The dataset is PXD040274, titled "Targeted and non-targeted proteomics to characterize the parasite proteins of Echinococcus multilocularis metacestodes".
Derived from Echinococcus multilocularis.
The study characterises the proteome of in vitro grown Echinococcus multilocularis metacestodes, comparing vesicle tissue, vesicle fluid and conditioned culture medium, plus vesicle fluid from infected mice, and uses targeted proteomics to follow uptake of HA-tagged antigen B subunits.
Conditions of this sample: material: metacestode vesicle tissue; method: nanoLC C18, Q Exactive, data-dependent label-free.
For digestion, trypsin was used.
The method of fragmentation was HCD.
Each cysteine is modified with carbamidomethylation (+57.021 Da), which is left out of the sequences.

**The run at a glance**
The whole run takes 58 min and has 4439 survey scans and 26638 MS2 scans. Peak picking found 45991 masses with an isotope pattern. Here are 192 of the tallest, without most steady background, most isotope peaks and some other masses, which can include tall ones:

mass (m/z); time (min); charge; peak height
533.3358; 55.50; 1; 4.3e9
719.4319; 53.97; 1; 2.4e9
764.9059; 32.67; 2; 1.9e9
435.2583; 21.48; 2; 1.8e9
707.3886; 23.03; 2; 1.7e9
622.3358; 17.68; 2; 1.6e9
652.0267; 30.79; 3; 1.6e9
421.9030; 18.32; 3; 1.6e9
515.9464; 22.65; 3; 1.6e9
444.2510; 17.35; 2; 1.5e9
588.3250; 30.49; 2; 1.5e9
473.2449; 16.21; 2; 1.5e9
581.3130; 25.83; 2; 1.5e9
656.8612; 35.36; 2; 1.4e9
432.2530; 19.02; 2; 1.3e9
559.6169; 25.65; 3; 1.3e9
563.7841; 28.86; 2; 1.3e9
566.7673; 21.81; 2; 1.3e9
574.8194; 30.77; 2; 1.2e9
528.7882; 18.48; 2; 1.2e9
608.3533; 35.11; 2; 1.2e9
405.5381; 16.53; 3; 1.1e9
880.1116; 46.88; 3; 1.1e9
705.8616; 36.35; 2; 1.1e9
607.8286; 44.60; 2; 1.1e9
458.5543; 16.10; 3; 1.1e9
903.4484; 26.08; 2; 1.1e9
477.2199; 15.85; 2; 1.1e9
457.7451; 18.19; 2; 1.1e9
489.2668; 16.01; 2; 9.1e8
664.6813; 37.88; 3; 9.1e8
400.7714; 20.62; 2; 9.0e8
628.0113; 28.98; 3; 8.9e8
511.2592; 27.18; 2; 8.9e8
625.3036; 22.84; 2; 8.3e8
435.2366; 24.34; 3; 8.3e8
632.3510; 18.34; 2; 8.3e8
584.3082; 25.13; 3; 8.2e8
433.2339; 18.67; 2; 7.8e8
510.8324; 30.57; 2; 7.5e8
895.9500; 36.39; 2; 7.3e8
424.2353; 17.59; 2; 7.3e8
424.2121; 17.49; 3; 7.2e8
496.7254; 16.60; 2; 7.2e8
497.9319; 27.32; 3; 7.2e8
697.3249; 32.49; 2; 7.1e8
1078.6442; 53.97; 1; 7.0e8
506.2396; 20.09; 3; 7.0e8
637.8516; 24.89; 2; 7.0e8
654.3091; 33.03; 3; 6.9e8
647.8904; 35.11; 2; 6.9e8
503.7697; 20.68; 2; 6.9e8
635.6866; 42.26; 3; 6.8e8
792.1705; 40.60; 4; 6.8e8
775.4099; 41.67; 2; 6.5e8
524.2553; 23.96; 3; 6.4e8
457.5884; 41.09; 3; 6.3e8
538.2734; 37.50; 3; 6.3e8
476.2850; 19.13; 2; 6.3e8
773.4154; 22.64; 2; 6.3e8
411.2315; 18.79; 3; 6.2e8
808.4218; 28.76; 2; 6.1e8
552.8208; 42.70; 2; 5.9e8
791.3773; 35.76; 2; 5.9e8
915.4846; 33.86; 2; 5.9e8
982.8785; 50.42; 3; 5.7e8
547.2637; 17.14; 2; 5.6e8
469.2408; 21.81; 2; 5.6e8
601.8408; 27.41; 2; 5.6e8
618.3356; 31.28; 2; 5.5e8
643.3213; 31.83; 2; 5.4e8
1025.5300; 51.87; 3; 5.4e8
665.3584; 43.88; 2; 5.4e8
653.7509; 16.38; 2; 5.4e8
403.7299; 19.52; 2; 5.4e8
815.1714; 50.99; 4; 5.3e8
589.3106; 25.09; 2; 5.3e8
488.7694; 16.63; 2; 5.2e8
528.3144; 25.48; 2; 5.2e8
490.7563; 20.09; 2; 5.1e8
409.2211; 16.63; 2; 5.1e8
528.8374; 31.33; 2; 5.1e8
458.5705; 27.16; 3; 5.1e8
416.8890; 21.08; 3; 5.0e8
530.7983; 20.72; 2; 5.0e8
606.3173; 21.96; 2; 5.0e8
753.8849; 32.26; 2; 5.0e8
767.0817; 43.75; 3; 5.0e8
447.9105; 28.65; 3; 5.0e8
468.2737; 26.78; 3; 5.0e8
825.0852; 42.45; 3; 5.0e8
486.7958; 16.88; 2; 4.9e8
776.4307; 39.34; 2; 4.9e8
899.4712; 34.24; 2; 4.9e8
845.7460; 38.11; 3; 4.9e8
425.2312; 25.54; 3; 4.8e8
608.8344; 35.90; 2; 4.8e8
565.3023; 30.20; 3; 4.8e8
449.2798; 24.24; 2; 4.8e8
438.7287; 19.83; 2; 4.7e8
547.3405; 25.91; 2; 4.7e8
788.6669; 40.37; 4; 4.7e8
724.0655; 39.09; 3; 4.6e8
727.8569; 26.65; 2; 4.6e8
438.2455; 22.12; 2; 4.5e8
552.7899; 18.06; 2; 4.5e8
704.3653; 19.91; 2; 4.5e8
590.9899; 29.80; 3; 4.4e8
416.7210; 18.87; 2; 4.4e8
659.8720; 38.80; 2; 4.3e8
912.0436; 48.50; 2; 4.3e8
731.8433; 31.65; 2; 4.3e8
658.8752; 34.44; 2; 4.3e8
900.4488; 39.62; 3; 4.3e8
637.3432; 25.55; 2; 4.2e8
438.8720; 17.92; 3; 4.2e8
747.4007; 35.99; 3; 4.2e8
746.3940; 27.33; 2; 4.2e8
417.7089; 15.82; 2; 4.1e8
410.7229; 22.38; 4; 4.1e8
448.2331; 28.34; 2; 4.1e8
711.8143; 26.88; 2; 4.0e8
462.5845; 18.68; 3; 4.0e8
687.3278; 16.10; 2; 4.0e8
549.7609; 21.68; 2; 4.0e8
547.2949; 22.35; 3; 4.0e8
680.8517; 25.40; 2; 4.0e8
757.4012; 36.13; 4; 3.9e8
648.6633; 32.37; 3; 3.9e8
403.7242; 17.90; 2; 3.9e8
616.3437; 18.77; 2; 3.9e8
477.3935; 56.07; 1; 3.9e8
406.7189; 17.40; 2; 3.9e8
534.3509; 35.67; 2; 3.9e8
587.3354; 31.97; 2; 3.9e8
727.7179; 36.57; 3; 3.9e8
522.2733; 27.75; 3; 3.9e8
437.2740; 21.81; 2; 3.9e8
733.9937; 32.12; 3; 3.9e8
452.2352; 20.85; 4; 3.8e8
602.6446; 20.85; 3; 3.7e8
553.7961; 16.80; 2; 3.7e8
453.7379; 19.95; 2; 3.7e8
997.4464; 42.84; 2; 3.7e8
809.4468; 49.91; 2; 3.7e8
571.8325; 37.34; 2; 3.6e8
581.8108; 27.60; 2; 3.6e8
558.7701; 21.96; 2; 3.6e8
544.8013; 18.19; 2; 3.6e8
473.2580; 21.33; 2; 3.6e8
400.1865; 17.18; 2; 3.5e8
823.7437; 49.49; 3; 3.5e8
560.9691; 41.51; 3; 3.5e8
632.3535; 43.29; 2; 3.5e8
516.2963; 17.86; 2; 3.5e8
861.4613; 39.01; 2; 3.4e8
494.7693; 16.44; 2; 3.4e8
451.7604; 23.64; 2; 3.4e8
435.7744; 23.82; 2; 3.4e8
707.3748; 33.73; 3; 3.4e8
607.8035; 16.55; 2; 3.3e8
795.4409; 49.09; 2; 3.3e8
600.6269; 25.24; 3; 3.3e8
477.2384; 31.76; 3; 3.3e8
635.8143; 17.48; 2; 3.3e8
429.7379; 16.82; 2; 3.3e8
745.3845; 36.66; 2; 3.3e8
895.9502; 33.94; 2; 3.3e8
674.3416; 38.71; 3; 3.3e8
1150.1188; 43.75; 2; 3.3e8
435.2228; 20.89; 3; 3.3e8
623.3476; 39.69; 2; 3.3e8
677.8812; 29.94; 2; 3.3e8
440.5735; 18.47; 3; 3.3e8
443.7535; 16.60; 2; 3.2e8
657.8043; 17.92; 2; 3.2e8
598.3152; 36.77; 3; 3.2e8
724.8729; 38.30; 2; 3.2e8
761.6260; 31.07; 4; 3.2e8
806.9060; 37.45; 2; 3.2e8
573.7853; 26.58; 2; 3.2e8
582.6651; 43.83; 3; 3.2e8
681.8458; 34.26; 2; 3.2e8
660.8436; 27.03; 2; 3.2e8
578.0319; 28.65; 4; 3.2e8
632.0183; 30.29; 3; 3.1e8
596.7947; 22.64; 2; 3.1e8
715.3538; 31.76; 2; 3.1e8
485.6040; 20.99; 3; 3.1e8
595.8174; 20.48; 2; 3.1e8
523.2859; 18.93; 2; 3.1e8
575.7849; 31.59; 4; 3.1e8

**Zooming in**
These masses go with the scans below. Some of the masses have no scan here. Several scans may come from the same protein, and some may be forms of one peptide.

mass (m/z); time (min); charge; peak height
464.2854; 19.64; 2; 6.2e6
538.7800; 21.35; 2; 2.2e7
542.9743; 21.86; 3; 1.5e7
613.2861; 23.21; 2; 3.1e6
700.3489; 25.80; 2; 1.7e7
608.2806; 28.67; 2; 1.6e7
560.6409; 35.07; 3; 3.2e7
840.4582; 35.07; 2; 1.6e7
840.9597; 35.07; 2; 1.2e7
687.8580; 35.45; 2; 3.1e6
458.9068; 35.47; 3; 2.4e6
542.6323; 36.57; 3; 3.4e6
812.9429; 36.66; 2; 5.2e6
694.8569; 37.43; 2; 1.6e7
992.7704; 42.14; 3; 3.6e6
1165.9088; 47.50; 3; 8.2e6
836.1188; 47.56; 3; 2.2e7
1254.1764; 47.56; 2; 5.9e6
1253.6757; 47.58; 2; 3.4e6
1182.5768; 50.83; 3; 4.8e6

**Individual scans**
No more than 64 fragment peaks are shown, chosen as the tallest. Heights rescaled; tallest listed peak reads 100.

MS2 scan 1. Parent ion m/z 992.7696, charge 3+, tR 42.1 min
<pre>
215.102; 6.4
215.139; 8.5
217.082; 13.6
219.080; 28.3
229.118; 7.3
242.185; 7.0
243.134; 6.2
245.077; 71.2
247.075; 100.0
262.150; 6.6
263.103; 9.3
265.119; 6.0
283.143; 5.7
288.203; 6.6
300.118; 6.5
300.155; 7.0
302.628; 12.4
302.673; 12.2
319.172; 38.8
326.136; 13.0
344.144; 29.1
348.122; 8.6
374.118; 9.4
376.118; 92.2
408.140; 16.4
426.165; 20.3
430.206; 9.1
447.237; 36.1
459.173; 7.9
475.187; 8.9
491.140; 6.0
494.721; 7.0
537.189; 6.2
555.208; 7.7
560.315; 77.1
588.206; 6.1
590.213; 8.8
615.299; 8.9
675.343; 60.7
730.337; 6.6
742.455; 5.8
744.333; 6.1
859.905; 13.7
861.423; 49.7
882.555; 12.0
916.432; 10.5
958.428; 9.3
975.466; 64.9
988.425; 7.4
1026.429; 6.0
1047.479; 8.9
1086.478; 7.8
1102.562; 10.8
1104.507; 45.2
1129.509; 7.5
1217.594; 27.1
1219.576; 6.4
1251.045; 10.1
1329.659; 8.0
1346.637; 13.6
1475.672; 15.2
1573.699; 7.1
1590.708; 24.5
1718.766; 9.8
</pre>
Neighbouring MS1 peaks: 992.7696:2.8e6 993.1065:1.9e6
Explained peaks: 262.150 -> y2 +SR, 319.172 -> y3 +G, 447.237 -> y4 +Q, 560.315 -> y5 +I, 675.343 -> y6 +D, 861.423 -> y7 +W, 975.466 -> y8 +N, 1104.507 -> y9 +E, 1217.594 -> y10 +L, 1346.637 -> y11 +E, 1475.672 -> y12 +E, 1590.708 -> y13 +D, 859.905 -> y14(2+) +K, 1251.045 -> y20(2+), 247.075 -> b2 +MD, 376.118 -> b3 +E, 475.187 -> b4 +V, 590.213 -> b5 +D, 430.206 -> y4-NH3, 958.428 -> y8-NH3, 219.080 -> a2, 348.122 -> a3, 215.102 -> internal VD, 215.139 -> internal EL-CO, 217.082 -> internal DE-CO, 229.118 -> internal EV, 242.185 -> internal LK, 243.134 -> internal EL, 245.077 -> internal DE, 263.103 -> internal FD, 326.136 -> internal DEV-H2O, 344.144 -> internal DEV, 374.118 -> internal DEE, 408.140 -> internal DEY, 426.165 -> internal YFD, 459.173 -> internal DEVD, 555.208 -> internal DEYF
Peptide: MDEVDEYFDLKDEELENWDIQGSR as its M+1 isotope
Reliability: 99%
Competing matches: none found
Protein: Sorting nexin 2 (EmuJ_000828200, A0A068Y7D1)

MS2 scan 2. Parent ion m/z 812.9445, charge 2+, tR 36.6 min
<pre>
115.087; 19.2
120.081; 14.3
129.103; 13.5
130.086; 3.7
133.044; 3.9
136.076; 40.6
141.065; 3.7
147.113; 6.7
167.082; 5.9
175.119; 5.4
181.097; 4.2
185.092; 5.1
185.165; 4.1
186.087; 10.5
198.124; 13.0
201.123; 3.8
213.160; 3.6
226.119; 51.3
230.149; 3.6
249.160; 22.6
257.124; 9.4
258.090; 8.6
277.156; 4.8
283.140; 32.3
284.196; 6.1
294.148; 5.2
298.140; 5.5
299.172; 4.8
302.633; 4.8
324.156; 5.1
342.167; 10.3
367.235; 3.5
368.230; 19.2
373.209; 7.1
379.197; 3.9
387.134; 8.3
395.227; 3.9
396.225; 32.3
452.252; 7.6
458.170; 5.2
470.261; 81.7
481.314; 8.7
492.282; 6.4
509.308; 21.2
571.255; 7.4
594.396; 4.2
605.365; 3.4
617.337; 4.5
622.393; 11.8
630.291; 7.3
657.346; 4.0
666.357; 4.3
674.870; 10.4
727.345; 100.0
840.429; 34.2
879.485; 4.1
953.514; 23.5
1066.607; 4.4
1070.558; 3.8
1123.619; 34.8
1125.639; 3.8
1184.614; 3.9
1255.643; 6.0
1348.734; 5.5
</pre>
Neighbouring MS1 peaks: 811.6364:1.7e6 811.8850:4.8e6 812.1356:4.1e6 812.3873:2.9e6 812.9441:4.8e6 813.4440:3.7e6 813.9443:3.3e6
Explained peaks: 147.113 -> y1 +K, 373.209 -> y3 +PE, 470.261 -> y4 +P, 630.291 -> y5 +C, 727.345 -> y6 +P, 840.429 -> y7 +I, 953.514 -> y8 +I, 1066.607 -> y9 +L, 1123.619 -> y10 +G, 1348.734 -> y12 +PQ, 674.870 -> y12(2+), 277.156 -> b2 +YI, 129.103 -> y1-H2O, 130.086 -> y1-NH3, 452.252 -> y4-H2O, 617.337 -> y11-H2O(2+), 666.357 -> y12-NH3(2+), 249.160 -> a2, 186.087 -> internal QG, 198.124 -> internal PQ-CO, 226.119 -> internal PQ, 258.090 -> internal PC, 283.140 -> internal PQG, 284.196 -> internal GLI, 299.172 -> internal QGL, 324.156 -> internal PPE, 396.225 -> internal IPQG, 509.308 -> internal PQGLI, 622.393 -> internal PQGLII, 133.044 -> imm C(cam), 136.076 -> imm Y
Peptide: YIPQGLIIPCPPEK
Reliability: 99%
Competing matches: none found
Protein: Sorting nexin 2 (EmuJ_000828200, A0A068Y7D1)

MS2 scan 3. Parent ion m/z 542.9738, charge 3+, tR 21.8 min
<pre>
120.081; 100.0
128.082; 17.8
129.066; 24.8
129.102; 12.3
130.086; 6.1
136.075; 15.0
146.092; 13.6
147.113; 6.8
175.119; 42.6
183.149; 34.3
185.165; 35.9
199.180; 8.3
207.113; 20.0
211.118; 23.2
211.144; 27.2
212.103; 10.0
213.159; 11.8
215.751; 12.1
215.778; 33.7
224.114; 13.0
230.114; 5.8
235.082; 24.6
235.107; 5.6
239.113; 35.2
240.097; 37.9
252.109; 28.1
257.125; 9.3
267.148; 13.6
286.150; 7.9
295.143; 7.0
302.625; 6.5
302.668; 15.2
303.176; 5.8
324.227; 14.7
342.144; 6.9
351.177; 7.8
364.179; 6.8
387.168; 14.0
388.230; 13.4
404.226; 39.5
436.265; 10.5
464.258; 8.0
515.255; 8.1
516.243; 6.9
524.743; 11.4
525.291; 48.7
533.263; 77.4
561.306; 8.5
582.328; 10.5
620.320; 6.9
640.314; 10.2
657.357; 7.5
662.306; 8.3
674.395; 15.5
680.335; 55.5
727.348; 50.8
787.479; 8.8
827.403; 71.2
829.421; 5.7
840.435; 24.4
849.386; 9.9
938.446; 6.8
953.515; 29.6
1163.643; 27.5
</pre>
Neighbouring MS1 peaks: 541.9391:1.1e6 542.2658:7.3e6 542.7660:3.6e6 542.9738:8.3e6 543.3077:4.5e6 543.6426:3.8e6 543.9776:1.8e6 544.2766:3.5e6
Explained peaks: 175.119 -> y1 +R, 388.230 -> y3 +NV, 525.291 -> y4 +H, 640.314 -> y5 +D, 727.348 -> y6 +S, 364.179 -> y6(2+), 840.435 -> y7 +I, 953.515 -> y8 +L, 1163.643 -> y10 +PI, 582.328 -> y10(2+), 213.159 -> b2 +IV, 464.258 -> b4 +NH, 561.306 -> b5 +P, 674.395 -> b6 +I, 787.479 -> b7 +L, 185.165 -> a2, 436.265 -> a4, 324.227 -> internal PIL, 351.177 -> internal VNH
Peptide: IVNHPILISDHNVR
Reliability: 99%
Competing matches: none found
Protein: Sorting nexin 2 (EmuJ_000828200, A0A068Y7D1)

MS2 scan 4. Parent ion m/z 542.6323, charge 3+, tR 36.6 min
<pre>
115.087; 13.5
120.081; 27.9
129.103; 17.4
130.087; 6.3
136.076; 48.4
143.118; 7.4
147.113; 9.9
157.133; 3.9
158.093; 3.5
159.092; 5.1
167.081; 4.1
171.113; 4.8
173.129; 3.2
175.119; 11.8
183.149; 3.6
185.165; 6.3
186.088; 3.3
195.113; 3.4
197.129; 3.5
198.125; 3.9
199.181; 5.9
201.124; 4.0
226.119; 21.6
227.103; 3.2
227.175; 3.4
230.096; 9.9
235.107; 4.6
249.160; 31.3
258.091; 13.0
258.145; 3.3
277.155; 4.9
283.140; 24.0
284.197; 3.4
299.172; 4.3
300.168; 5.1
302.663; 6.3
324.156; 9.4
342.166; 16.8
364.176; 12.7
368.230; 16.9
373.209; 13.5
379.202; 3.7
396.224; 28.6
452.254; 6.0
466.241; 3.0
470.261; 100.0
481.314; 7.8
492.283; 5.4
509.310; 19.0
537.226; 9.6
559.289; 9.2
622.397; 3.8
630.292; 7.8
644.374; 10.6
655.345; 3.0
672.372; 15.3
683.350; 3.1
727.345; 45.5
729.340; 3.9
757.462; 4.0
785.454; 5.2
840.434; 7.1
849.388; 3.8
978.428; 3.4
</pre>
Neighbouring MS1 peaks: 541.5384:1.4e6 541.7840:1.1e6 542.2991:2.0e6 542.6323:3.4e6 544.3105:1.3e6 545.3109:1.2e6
Explained peaks: 147.113 -> y1 +K, 373.209 -> y3 +PE, 470.261 -> y4 +P, 630.292 -> y5 +C, 727.345 -> y6 +P, 364.176 -> y6(2+), 840.434 -> y7 +I, 277.155 -> b2 +YI, 559.289 -> b5 +PQG, 672.372 -> b6 +L, 785.454 -> b7 +I, 129.103 -> y1-H2O, 130.087 -> y1-NH3, 258.145 -> y2-H2O, 452.254 -> y4-H2O, 655.345 -> b6-NH3, 249.160 -> a2, 644.374 -> a6, 757.462 -> a7, 143.118 -> internal GL-CO, 158.093 -> internal QG-CO, 171.113 -> internal GL, 186.088 -> internal QG, 195.113 -> internal PP, 198.125 -> internal PQ-CO, 199.181 -> internal LI-CO, 226.119 -> internal PQ, 227.103 -> internal PE, 227.175 -> internal LI, 230.096 -> internal PC-CO, 258.091 -> internal PC, 283.140 -> internal PQG, 284.197 -> internal GLI, 299.172 -> internal QGL, 324.156 -> internal PPE, 396.224 -> internal IPQG, 509.310 -> internal PQGLI, 622.397 -> internal PQGLII, 136.076 -> imm Y
Peptide: YIPQGLIIPCPPEK as its M+1 isotope
Reliability: 99%
Competing matches: none found
Protein: Sorting nexin 2 (EmuJ_000828200, A0A068Y7D1)

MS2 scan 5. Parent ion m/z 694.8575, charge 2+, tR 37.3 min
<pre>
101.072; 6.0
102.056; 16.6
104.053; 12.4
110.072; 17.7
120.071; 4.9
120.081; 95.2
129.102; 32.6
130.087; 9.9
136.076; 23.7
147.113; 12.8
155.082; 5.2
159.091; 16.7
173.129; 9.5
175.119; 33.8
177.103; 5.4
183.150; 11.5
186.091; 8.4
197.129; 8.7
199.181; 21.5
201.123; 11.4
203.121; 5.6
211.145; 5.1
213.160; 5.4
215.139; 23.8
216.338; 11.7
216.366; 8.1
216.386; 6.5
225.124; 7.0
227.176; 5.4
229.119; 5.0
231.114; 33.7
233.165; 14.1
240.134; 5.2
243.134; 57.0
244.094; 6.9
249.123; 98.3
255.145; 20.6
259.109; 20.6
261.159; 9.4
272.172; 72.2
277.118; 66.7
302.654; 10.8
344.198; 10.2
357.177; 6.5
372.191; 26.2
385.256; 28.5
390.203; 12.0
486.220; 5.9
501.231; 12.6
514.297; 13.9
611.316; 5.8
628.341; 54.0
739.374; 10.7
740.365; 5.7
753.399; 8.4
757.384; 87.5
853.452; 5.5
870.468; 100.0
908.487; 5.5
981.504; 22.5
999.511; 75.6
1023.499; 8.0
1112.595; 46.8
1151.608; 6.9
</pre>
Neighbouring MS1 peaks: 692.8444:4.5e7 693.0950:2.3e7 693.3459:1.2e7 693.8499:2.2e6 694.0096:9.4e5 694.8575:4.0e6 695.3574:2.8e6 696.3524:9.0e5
Explained peaks: 175.119 -> y1 +R, 272.172 -> y2 +P, 385.256 -> y3 +L, 514.297 -> y4 +E, 628.341 -> y5 +N, 757.384 -> y6 +E, 870.468 -> y7 +L, 999.511 -> y8 +E, 1112.595 -> y9 +L, 277.118 -> b2 +EF, 390.203 -> b3 +L, 255.145 -> y2-NH3, 611.316 -> y5-NH3, 739.374 -> y6-H2O, 740.365 -> y6-NH3, 981.504 -> y8-H2O, 259.109 -> b2-H2O, 372.191 -> b3-H2O, 501.231 -> b4-H2O, 102.056 -> a1, 249.123 -> a2, 183.150 -> internal LP-CO, 211.145 -> internal LP, 215.139 -> internal LE-CO, 225.124 -> internal LE-H2O, 233.165 -> internal FL-CO, 243.134 -> internal LE, 244.094 -> internal EN, 261.159 -> internal FL, 357.177 -> internal LEN, 486.220 -> internal ELEN, 120.081 -> imm F
Peptide: EFLELENELPR
Reliability: 99%
Competing matches: none found
Protein: Sorting nexin 2 (EmuJ_000828200, A0A068Y7D1)

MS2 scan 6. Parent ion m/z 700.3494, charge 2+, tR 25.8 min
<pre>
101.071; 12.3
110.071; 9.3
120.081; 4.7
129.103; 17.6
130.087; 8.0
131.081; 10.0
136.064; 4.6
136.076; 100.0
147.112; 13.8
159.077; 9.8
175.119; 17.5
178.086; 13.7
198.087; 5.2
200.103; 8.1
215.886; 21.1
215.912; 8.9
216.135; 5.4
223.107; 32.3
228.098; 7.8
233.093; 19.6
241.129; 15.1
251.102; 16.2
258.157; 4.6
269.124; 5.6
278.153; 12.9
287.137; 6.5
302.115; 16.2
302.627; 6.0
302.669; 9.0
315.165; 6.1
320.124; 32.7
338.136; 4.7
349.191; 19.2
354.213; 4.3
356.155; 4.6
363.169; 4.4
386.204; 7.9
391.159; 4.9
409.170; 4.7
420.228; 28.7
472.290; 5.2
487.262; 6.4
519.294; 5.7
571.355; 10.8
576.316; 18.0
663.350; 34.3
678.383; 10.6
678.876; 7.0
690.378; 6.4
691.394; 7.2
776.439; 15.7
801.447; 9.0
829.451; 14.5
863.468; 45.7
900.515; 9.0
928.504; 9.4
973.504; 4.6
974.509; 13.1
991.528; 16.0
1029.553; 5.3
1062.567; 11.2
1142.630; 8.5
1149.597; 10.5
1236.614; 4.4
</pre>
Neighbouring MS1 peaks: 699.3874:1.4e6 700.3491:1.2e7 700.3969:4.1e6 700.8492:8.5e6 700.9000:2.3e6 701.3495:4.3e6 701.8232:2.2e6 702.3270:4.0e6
Explained peaks: 147.112 -> y1 +K, 278.153 -> y2 +M, 349.191 -> y3 +A, 420.228 -> y4 +A, 519.294 -> y5 +V, 576.316 -> y6 +G, 663.350 -> y7 +S, 776.439 -> y8 +L, 863.468 -> y9 +S, 991.528 -> y10 +Q, 1062.567 -> y11 +A, 1149.597 -> y12 +S, 1236.614 -> y13 +S, 251.102 -> b2 +YS, 338.136 -> b3 +S, 409.170 -> b4 +A, 129.103 -> y1-H2O, 130.087 -> y1-NH3, 973.504 -> y10-H2O, 974.509 -> y10-NH3, 487.262 -> y10-H2O(2+), 233.093 -> b2-H2O, 320.124 -> b3-H2O, 391.159 -> b4-H2O, 223.107 -> a2, 131.081 -> internal SA-CO, 159.077 -> internal SA, 200.103 -> internal AQ, 269.124 -> internal SAQ-H2O, 287.137 -> internal SAQ, 315.165 -> internal SGVA, 101.071 -> imm Q, 136.076 -> imm Y
Peptide: YSSAQSLSGVAAMK
Reliability: 99%
Competing matches: none found
Protein: Sorting nexin 2 (EmuJ_000828200, A0A068Y7D1)
Likely interfering peptide: TRIEVTEVPISR, 2+, precursor 700.40. Ions: 175.119 -> y1, 258.157 -> b2, 472.290 -> y4, 571.355 -> y5, 801.447 -> y7, 900.515 -> y8, 928.504 -> b8, 1029.553 -> y9

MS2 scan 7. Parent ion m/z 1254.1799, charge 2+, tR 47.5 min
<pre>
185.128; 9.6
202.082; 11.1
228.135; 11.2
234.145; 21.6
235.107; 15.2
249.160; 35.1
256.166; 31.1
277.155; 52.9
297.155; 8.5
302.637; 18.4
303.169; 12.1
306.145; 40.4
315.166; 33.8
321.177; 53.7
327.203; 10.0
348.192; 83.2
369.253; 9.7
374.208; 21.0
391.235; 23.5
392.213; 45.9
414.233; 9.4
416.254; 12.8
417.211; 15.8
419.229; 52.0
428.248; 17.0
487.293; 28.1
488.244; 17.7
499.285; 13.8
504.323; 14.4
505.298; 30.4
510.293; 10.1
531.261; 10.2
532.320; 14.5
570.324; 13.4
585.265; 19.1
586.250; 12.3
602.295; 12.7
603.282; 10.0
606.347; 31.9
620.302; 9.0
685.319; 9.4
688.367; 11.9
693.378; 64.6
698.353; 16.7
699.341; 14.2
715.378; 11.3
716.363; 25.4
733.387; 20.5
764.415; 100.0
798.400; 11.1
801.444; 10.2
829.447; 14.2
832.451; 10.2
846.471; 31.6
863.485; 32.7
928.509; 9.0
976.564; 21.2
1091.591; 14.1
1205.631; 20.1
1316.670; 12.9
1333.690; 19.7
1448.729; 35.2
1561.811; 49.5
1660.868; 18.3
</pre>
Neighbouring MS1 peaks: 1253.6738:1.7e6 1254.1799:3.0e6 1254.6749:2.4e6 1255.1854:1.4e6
Explained peaks: 234.145 -> y2 +SK, 321.177 -> y3 +S, 392.213 -> y4 +A, 505.298 -> y5 +L, 606.347 -> y6 +T, 693.378 -> y7 +S, 764.415 -> y8 +A, 863.485 -> y9 +V, 976.564 -> y10 +L, 1091.591 -> y11 +D, 1205.631 -> y12 +N, 1333.690 -> y13 +Q, 1448.729 -> y14 +D, 1561.811 -> y15 +L, 1660.868 -> y16 +V, 277.155 -> b2 +LY, 348.192 -> b3 +A, 419.229 -> b4 +A, 733.387 -> b7 +LSN, 846.471 -> b8 +L, 303.169 -> y3-H2O, 374.208 -> y4-H2O, 487.293 -> y5-H2O, 1316.670 -> y13-NH3, 715.378 -> b7-H2O, 716.363 -> b7-NH3, 829.447 -> b8-NH3, 928.509 -> b9-NH3, 249.160 -> a2, 391.235 -> a4, 185.128 -> internal AL, 202.082 -> internal SN, 228.135 -> internal NL, 235.107 -> internal YA, 256.166 -> internal AAL, 297.155 -> internal LSN-H2O, 306.145 -> internal YAA, 315.166 -> internal LSN, 327.203 -> internal NLV, 414.233 -> internal SNLV, 428.248 -> internal LSNL
Peptide: LYAALSNLVLDQNDLVASTLASSK as its M+1 isotope
Reliability: 99%
Competing matches: none found
Protein: Sorting nexin 2 (EmuJ_000828200, A0A068Y7D1)

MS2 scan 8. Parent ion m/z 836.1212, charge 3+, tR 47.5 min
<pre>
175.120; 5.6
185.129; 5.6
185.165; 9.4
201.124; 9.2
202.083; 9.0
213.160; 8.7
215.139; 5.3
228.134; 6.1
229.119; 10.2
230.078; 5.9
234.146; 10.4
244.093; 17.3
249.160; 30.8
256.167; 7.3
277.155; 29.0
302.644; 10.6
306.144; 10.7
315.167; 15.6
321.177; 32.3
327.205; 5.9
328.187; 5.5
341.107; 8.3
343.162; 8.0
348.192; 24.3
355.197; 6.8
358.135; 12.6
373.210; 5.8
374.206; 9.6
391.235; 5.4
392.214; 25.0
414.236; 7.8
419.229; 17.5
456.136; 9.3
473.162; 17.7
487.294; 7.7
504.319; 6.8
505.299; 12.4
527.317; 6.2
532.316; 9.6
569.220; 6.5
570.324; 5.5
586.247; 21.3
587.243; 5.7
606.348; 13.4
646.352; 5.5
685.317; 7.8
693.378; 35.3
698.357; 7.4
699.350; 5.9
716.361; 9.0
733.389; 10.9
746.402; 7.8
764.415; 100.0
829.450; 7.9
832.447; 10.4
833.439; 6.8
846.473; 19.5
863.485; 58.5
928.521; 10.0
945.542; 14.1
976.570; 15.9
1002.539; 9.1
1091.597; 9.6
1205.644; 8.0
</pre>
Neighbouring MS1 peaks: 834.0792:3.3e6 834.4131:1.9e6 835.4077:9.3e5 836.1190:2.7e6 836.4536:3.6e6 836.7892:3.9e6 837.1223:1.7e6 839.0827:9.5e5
Explained peaks: 234.146 -> y2 +SK, 321.177 -> y3 +S, 392.214 -> y4 +A, 505.299 -> y5 +L, 606.348 -> y6 +T, 693.378 -> y7 +S, 764.415 -> y8 +A, 863.485 -> y9 +V, 976.570 -> y10 +L, 1091.597 -> y11 +D, 1205.644 -> y12 +N, 277.155 -> b2 +LY, 348.192 -> b3 +A, 419.229 -> b4 +A, 532.316 -> b5 +L, 733.389 -> b7 +SN, 846.473 -> b8 +L, 945.542 -> b9 +V, 374.206 -> y4-H2O, 746.402 -> y8-H2O, 716.361 -> b7-NH3, 829.450 -> b8-NH3, 928.521 -> b9-NH3, 249.160 -> a2, 391.235 -> a4, 504.319 -> a5, 185.129 -> internal AL, 185.165 -> internal LV-CO, 201.124 -> internal LS, 202.083 -> internal SN, 213.160 -> internal LV, 215.139 -> internal TL, 228.134 -> internal NL, 229.119 -> internal LD, 230.078 -> internal ND, 244.093 -> internal DQ, 256.167 -> internal AAL, 306.144 -> internal YAA, 315.167 -> internal LSN, 327.205 -> internal NLV, 328.187 -> internal VLD, 343.162 -> internal NDL, 358.135 -> internal DQN, 373.210 -> internal ASTL, 414.236 -> internal SNLV, 473.162 -> internal DQND
Peptide: LYAALSNLVLDQNDLVASTLASSK
Reliability: 99%
Competing matches: none found
Protein: Sorting nexin 2 (EmuJ_000828200, A0A068Y7D1)

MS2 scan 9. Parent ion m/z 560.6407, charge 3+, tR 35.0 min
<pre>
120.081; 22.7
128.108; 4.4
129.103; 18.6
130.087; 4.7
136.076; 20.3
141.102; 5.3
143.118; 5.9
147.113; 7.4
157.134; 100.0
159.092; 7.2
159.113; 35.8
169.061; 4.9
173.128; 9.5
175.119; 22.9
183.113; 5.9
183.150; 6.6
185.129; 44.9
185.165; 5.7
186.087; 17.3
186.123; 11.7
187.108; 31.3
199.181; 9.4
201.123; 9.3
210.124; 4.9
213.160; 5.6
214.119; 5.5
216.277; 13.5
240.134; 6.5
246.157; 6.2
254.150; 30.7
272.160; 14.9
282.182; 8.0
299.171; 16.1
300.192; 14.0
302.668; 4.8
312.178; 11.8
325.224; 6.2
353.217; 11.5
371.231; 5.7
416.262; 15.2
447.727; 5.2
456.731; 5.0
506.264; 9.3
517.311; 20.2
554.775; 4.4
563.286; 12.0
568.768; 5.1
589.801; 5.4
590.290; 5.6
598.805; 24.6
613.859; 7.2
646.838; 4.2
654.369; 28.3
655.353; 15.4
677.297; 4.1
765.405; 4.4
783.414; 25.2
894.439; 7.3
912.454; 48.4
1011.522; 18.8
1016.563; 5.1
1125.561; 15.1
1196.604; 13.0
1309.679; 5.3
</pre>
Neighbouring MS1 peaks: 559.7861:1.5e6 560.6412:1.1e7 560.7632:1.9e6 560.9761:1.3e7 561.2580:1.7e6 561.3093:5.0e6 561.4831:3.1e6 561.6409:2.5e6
Explained peaks: 175.119 -> y1 +R, 246.157 -> y2 +A, 416.262 -> y4 +GL, 517.311 -> y5 +T, 654.369 -> y6 +H, 783.414 -> y7 +E, 912.454 -> y8 +E, 456.731 -> y8(2+), 1011.522 -> y9 +V, 506.264 -> y9(2+), 1125.561 -> y10 +N, 563.286 -> y10(2+), 1196.604 -> y11 +A, 598.805 -> y11(2+), 1309.679 -> y12 +L, 655.353 -> y12(2+), 185.129 -> b2 +AL, 272.160 -> b3 +S, 371.231 -> b4 +V, 765.405 -> y7-H2O, 894.439 -> y8-H2O, 447.727 -> y8-H2O(2+), 554.775 -> y10-NH3(2+), 589.801 -> y11-H2O(2+), 590.290 -> y11-NH3(2+), 646.838 -> y12-NH3(2+), 254.150 -> b3-H2O, 353.217 -> b4-H2O, 157.134 -> a2, 159.113 -> internal SV-CO, 173.128 -> internal LS-CO, 183.113 -> internal LS-H2O, 185.165 -> internal VL-CO, 186.087 -> internal AN, 186.123 -> internal NV-CO, 187.108 -> internal SV, 201.123 -> internal LS, 213.160 -> internal VL, 214.119 -> internal NV, 282.182 -> internal LSV-H2O, 299.171 -> internal LAN, 300.192 -> internal LSV
Peptide: ALSVLANVEEHTGLAR
Reliability: 99%
Competing matches: none found
Protein: Sorting nexin 2 (EmuJ_000828200, A0A068Y7D1)

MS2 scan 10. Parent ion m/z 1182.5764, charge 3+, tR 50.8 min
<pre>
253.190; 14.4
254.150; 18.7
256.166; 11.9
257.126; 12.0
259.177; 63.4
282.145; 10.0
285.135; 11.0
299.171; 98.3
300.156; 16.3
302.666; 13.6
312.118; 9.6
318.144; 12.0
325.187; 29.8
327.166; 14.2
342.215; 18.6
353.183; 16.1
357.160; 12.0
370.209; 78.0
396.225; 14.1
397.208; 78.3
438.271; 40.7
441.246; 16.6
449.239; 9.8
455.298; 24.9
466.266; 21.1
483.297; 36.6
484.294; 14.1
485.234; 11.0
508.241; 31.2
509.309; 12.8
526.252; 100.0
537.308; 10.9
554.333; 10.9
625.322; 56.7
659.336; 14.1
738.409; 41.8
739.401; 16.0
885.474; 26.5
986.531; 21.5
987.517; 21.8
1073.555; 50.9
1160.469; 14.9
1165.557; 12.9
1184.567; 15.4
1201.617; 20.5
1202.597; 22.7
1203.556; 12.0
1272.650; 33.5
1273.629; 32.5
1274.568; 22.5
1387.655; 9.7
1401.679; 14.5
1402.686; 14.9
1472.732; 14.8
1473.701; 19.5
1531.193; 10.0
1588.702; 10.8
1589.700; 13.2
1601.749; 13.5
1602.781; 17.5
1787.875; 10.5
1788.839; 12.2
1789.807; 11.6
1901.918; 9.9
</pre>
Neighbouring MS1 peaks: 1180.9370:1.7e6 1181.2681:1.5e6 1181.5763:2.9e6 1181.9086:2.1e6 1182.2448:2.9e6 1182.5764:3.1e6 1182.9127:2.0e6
Explained peaks: 397.208 -> y3 +YSK, 526.252 -> y4 +E, 625.322 -> y5 +V, 738.409 -> y6 +L, 885.474 -> y7 +F, 986.531 -> y8 +T, 1073.555 -> y9 +S, 1201.617 -> y10 +Q, 1272.650 -> y11 +A, 1401.679 -> y12 +E, 1472.732 -> y13 +A, 1787.875 -> y16 +SVE, 370.209 -> b4, 483.297 -> b5 +L, 554.333 -> b6 +A, 508.241 -> y4-H2O, 353.183 -> b4-NH3, 466.266 -> b5-NH3, 537.308 -> b6-NH3, 342.215 -> a4, 455.298 -> a5, 285.135 -> internal HF, 299.171 -> internal LGQ, 300.156 -> internal LAD, 449.239 -> internal STFL, 1402.686 -> y12 13C
Peptide: ALGQLADTEEQMAHFLSVEAEAQSTFLVEYSK as its M+3 isotope
Reliability: 85%
Competing matches: ALGQLADTEEQ(deam)MAHFLSVEAEAQSTFLVEYSK as its M+2 isotope (10%)
Protein: Sorting nexin 2 (EmuJ_000828200, A0A068Y7D1)

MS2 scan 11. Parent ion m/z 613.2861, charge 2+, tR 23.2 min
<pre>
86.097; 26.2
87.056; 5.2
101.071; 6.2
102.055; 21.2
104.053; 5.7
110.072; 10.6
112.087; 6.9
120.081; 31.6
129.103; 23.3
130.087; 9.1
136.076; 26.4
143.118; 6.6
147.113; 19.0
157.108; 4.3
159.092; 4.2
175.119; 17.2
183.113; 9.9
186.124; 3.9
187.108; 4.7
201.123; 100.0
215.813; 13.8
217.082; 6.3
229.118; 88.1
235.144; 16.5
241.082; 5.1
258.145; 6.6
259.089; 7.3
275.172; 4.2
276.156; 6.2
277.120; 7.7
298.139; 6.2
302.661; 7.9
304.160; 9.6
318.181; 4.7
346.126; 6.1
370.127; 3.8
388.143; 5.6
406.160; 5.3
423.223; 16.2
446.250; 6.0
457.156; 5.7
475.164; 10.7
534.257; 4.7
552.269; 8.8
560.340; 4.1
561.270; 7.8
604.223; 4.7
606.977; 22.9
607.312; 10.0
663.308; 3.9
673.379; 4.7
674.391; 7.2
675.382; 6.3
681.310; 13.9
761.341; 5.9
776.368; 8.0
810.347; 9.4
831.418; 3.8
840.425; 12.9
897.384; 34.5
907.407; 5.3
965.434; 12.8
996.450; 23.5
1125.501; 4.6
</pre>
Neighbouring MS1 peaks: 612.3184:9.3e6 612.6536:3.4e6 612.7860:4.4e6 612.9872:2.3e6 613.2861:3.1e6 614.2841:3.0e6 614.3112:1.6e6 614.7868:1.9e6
Explained peaks: 147.113 -> y1 +K, 276.156 -> y2 +E, 423.223 -> y3 +F, 552.269 -> y4 +E, 681.310 -> y5 +E, 810.347 -> y6 +E, 897.384 -> y7 +S, 996.450 -> y8 +V, 1125.501 -> y9 +E, 229.118 -> b2 +VE, 129.103 -> y1-H2O, 130.087 -> y1-NH3, 258.145 -> y2-H2O, 534.257 -> y4-H2O, 201.123 -> a2, 187.108 -> internal VS, 217.082 -> internal SE, 277.120 -> internal EF, 346.126 -> internal SEE, 406.160 -> internal EEF, 475.164 -> internal SEEE, 102.055 -> imm E, 120.081 -> imm F
Peptide: VEVSEEEFEK as its M+1 isotope
Reliability: 99%
Competing matches: none found
Protein: Sorting nexin 2 (EmuJ_000828200, A0A068Y7D1)

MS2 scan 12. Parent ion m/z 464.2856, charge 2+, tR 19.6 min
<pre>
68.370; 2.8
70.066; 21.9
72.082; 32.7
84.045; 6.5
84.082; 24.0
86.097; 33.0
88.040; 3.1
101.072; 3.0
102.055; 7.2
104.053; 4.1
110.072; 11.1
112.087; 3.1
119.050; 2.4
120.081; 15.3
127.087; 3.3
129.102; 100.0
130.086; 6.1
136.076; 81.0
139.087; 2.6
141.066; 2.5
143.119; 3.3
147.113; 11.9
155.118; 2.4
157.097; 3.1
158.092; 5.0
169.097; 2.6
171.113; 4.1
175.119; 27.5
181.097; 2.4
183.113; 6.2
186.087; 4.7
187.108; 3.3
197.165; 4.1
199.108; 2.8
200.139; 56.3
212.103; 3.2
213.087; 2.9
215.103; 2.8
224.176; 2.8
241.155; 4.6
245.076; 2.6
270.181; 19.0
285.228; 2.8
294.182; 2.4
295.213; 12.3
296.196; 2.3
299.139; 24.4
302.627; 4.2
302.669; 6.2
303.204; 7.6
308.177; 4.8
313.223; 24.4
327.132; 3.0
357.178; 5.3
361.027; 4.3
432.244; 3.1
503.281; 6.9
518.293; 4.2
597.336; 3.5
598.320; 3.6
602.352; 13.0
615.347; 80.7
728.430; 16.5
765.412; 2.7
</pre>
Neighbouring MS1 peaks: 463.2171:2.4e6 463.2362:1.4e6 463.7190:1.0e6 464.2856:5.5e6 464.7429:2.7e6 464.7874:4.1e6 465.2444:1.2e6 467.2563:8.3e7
Explained peaks: 175.119 -> y1 +R, 518.293 -> y4 +TLE, 615.347 -> y5 +P, 308.177 -> y5(2+), 728.430 -> y6 +I, 200.139 -> b2 +AK, 313.223 -> b3 +I, 158.092 -> y1-NH3, 597.336 -> y5-H2O, 598.320 -> y5-NH3, 183.113 -> b2-NH3, 295.213 -> b3-H2O, 296.196 -> b3-NH3, 285.228 -> a3, 70.066 -> imm P, 84.045 -> imm E-H2O, 84.082 -> imm K-NH3, 86.097 -> imm L/I, 102.055 -> imm E, 112.087 -> imm R-NH3
Peptide: AKIPTLER
Reliability: 99%
Competing matches: none found
Protein: Sorting nexin 2 (EmuJ_000828200, A0A068Y7D1)
Likely interfering peptide: YYVAEGVK, 2+, precursor 464.74. Ions: 147.113 -> y1, 303.204 -> y3, 327.132 -> b2, 432.244 -> y4, 503.281 -> y5, 602.352 -> y6, 765.412 -> y7

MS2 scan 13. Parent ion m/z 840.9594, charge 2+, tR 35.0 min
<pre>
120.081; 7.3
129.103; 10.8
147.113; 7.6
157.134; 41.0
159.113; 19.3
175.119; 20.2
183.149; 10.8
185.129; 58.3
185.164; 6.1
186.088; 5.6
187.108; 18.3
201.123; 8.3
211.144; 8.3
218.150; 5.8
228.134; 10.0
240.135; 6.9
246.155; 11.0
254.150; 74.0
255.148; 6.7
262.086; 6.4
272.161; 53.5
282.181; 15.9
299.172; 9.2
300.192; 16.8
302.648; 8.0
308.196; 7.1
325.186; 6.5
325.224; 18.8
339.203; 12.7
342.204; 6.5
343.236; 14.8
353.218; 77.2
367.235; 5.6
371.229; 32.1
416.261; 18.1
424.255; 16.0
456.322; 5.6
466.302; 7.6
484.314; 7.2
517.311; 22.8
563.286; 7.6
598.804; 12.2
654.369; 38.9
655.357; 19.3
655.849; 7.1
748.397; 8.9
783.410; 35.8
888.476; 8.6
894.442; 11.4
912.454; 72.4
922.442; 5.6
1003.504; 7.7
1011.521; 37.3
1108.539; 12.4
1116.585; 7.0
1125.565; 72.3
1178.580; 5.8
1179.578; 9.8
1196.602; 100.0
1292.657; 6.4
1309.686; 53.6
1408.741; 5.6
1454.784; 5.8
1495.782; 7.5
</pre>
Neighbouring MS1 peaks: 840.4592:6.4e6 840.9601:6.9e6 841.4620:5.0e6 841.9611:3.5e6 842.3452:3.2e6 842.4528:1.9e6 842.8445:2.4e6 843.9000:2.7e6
Explained peaks: 175.119 -> y1 +R, 246.155 -> y2 +A, 416.261 -> y4 +GL, 517.311 -> y5 +T, 654.369 -> y6 +H, 783.410 -> y7 +E, 912.454 -> y8 +E, 1011.521 -> y9 +V, 1125.565 -> y10 +N, 563.286 -> y10(2+), 1196.602 -> y11 +A, 598.804 -> y11(2+), 1309.686 -> y12 +L, 1495.782 -> y14 +SV, 748.397 -> y14(2+), 185.129 -> b2 +AL, 272.161 -> b3 +S, 371.229 -> b4 +V, 484.314 -> b5 +L, 894.442 -> y8-H2O, 1108.539 -> y10-NH3, 1178.580 -> y11-H2O, 1179.578 -> y11-NH3, 1292.657 -> y12-NH3, 254.150 -> b3-H2O, 353.218 -> b4-H2O, 466.302 -> b5-H2O, 157.134 -> a2, 343.236 -> a4, 159.113 -> internal SV-CO, 186.088 -> internal AN, 187.108 -> internal SV, 201.123 -> internal LS, 282.181 -> internal LSV-H2O, 299.172 -> internal LAN, 300.192 -> internal LSV
Peptide: ALSVLANVEEHTGLAR as its M+1 isotope
Reliability: 99%
Competing matches: none found
Protein: Sorting nexin 2 (EmuJ_000828200, A0A068Y7D1)

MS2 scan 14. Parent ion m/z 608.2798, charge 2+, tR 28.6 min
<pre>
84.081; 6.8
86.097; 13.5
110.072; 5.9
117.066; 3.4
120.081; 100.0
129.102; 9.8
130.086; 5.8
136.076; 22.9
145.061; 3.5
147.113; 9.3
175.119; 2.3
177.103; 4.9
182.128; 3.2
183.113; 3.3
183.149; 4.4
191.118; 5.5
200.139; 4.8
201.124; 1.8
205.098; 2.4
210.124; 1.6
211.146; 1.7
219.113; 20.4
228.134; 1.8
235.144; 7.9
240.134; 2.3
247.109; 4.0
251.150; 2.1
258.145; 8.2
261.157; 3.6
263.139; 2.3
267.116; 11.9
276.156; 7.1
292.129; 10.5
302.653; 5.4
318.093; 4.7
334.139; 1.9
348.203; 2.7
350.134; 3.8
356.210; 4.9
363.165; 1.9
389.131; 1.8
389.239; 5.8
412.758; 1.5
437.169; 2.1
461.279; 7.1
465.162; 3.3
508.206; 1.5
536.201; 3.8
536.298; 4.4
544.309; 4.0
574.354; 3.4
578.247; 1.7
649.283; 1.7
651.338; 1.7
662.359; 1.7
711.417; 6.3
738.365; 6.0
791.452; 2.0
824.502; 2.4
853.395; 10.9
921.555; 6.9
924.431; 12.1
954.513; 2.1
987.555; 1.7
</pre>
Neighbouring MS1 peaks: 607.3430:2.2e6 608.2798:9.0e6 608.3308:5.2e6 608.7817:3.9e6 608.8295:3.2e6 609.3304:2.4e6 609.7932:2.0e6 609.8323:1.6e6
Explained peaks: 147.113 -> y1 +K, 276.156 -> y2 +E, 389.239 -> y3 +I, 651.338 -> y5 +DF, 738.365 -> y6 +S, 853.395 -> y7 +D, 924.431 -> y8 +A, 145.061 -> b2 +SG, 292.129 -> b3 +F, 363.165 -> b4 +A, 129.102 -> y1-H2O, 130.086 -> y1-NH3, 258.145 -> y2-H2O, 117.066 -> a2, 177.103 -> internal GF-CO, 191.118 -> internal FA-CO, 205.098 -> internal GF, 219.113 -> internal FA, 261.157 -> internal FI, 318.093 -> internal DSD, 334.139 -> internal FAD, 350.134 -> internal SDF, 389.131 -> internal ADSD, 465.162 -> internal DSDF, 84.081 -> imm K-NH3, 86.097 -> imm L/I, 120.081 -> imm F
Peptide: SGFADSDFIEK
Reliability: 99%
Competing matches: none found
Protein: Sorting nexin 2 (EmuJ_000828200, A0A068Y7D1)

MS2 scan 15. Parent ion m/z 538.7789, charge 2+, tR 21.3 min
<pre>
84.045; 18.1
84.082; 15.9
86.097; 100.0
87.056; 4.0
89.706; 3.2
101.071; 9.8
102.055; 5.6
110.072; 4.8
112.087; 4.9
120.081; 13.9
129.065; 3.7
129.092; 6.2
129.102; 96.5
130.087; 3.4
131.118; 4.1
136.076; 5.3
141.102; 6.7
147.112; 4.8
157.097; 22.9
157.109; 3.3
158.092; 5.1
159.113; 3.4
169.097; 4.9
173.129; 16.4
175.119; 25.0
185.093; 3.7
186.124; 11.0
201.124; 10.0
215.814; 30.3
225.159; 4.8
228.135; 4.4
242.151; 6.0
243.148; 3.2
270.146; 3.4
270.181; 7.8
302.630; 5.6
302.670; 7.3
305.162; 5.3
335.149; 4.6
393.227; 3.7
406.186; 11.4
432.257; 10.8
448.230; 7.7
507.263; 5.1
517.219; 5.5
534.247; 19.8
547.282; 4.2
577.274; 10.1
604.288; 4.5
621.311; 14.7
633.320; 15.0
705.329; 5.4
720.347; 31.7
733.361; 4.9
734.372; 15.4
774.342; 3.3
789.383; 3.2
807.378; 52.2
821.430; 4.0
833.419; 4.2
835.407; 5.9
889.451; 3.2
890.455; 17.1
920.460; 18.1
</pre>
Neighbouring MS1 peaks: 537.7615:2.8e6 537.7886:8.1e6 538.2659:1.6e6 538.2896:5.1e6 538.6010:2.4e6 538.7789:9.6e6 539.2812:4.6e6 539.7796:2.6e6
Explained peaks: 175.119 -> y1 +R, 335.149 -> y2 +C, 406.186 -> y3 +A, 534.247 -> y4 +Q, 633.320 -> y5 +V, 720.347 -> y6 +S, 807.378 -> y7 +S, 920.460 -> y8 +L, 157.097 -> b2 +GV, 270.181 -> b3 +L, 157.109 -> y1-H2O, 158.092 -> y1-NH3, 517.219 -> y4-NH3, 129.102 -> a2, 173.129 -> internal LS-CO, 201.124 -> internal LS, 228.135 -> internal VQ, 84.045 -> imm Q-NH3, 86.097 -> imm L/I, 101.071 -> imm Q, 112.087 -> imm R-NH3
Peptide: GVLSSVQACR
Reliability: 99%
Competing matches: none found
Protein: Sorting nexin 2 (EmuJ_000828200, A0A068Y7D1)

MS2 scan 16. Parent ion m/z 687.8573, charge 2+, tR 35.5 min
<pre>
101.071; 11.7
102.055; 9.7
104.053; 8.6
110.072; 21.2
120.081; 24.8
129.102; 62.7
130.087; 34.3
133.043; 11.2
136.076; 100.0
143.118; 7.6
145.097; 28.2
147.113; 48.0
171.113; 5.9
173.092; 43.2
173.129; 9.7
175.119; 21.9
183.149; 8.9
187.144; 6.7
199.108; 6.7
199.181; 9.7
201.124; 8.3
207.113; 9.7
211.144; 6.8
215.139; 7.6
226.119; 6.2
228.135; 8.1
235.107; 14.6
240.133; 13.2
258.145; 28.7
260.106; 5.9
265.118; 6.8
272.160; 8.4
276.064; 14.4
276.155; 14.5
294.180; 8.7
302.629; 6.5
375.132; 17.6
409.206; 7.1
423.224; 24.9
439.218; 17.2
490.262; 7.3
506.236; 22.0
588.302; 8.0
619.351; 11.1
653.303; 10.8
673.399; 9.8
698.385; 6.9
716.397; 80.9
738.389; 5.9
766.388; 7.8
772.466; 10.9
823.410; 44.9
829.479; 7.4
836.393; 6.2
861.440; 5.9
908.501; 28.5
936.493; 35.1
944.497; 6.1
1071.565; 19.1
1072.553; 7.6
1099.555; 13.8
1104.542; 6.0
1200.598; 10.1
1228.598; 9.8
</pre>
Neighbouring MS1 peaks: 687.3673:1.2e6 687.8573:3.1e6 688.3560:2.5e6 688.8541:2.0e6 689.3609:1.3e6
Explained peaks: 147.113 -> y1 +K, 276.155 -> y2 +E, 439.218 -> y3 +Y, 506.236 -> b4, 653.303 -> b5 +F, 766.388 -> b6 +L, 823.410 -> b7 +G, 936.493 -> b8 +L, 1099.555 -> b9 +Y, 1228.598 -> b10 +E, 129.102 -> y1-H2O, 130.087 -> y1-NH3, 258.145 -> y2-H2O, 1200.598 -> y10-H2O, 738.389 -> a6, 908.501 -> a8, 1071.565 -> a9, 102.055 -> imm E, 120.081 -> imm F, 136.076 -> imm Y
Peptide: RFSDFLGLYEK
Reliability: 99%
Competing matches: none found
Protein: Sorting nexin 2 (EmuJ_000828200, A0A068Y7D1)

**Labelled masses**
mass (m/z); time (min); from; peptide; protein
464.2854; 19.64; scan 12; AKIPTLER; Sorting nexin 2 (A0A068Y7D1)
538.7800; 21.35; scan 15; GVLSSVQACR; Sorting nexin 2 (A0A068Y7D1)
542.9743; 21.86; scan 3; IVNHPILISDHNVR; Sorting nexin 2 (A0A068Y7D1)
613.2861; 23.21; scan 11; VEVSEEEFEK as its M+1 isotope; Sorting nexin 2 (A0A068Y7D1)
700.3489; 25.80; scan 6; YSSAQSLSGVAAMK; Sorting nexin 2 (A0A068Y7D1)
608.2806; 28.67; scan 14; SGFADSDFIEK; Sorting nexin 2 (A0A068Y7D1)
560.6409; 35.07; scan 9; ALSVLANVEEHTGLAR; Sorting nexin 2 (A0A068Y7D1)
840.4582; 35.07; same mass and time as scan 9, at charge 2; ALSVLANVEEHTGLAR; Sorting nexin 2 (A0A068Y7D1)
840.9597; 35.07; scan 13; ALSVLANVEEHTGLAR as its M+1 isotope; Sorting nexin 2 (A0A068Y7D1)
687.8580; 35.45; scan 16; RFSDFLGLYEK; Sorting nexin 2 (A0A068Y7D1)
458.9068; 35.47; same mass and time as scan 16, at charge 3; RFSDFLGLYEK; Sorting nexin 2 (A0A068Y7D1)
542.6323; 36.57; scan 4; YIPQGLIIPCPPEK as its M+1 isotope; Sorting nexin 2 (A0A068Y7D1)
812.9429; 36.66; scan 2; YIPQGLIIPCPPEK; Sorting nexin 2 (A0A068Y7D1)
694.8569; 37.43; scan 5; EFLELENELPR; Sorting nexin 2 (A0A068Y7D1)
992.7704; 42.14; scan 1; MDEVDEYFDLKDEELENWDIQGSR as its M+1 isotope; Sorting nexin 2 (A0A068Y7D1)
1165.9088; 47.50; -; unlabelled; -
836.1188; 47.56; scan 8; LYAALSNLVLDQNDLVASTLASSK; Sorting nexin 2 (A0A068Y7D1)
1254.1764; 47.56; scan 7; LYAALSNLVLDQNDLVASTLASSK as its M+1 isotope; Sorting nexin 2 (A0A068Y7D1)
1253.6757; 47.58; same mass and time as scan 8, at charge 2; LYAALSNLVLDQNDLVASTLASSK; Sorting nexin 2 (A0A068Y7D1)
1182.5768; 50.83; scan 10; ALGQLADTEEQMAHFLSVEAEAQSTFLVEYSK as its M+3 isotope; Sorting nexin 2 (A0A068Y7D1)

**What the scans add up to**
- Scans 1, 2, 3, 4, 5, 6, 7, 8, 9, 10, 11, 12, 13, 14, 15 and 16: 13 peptides of Sorting nexin 2 (EmuJ_000828200, A0A068Y7D1). These scans cover residues 43-53, 58-71, 84-94, 106-144, 160-265, 304-311 and 320-329 of its 391 residues.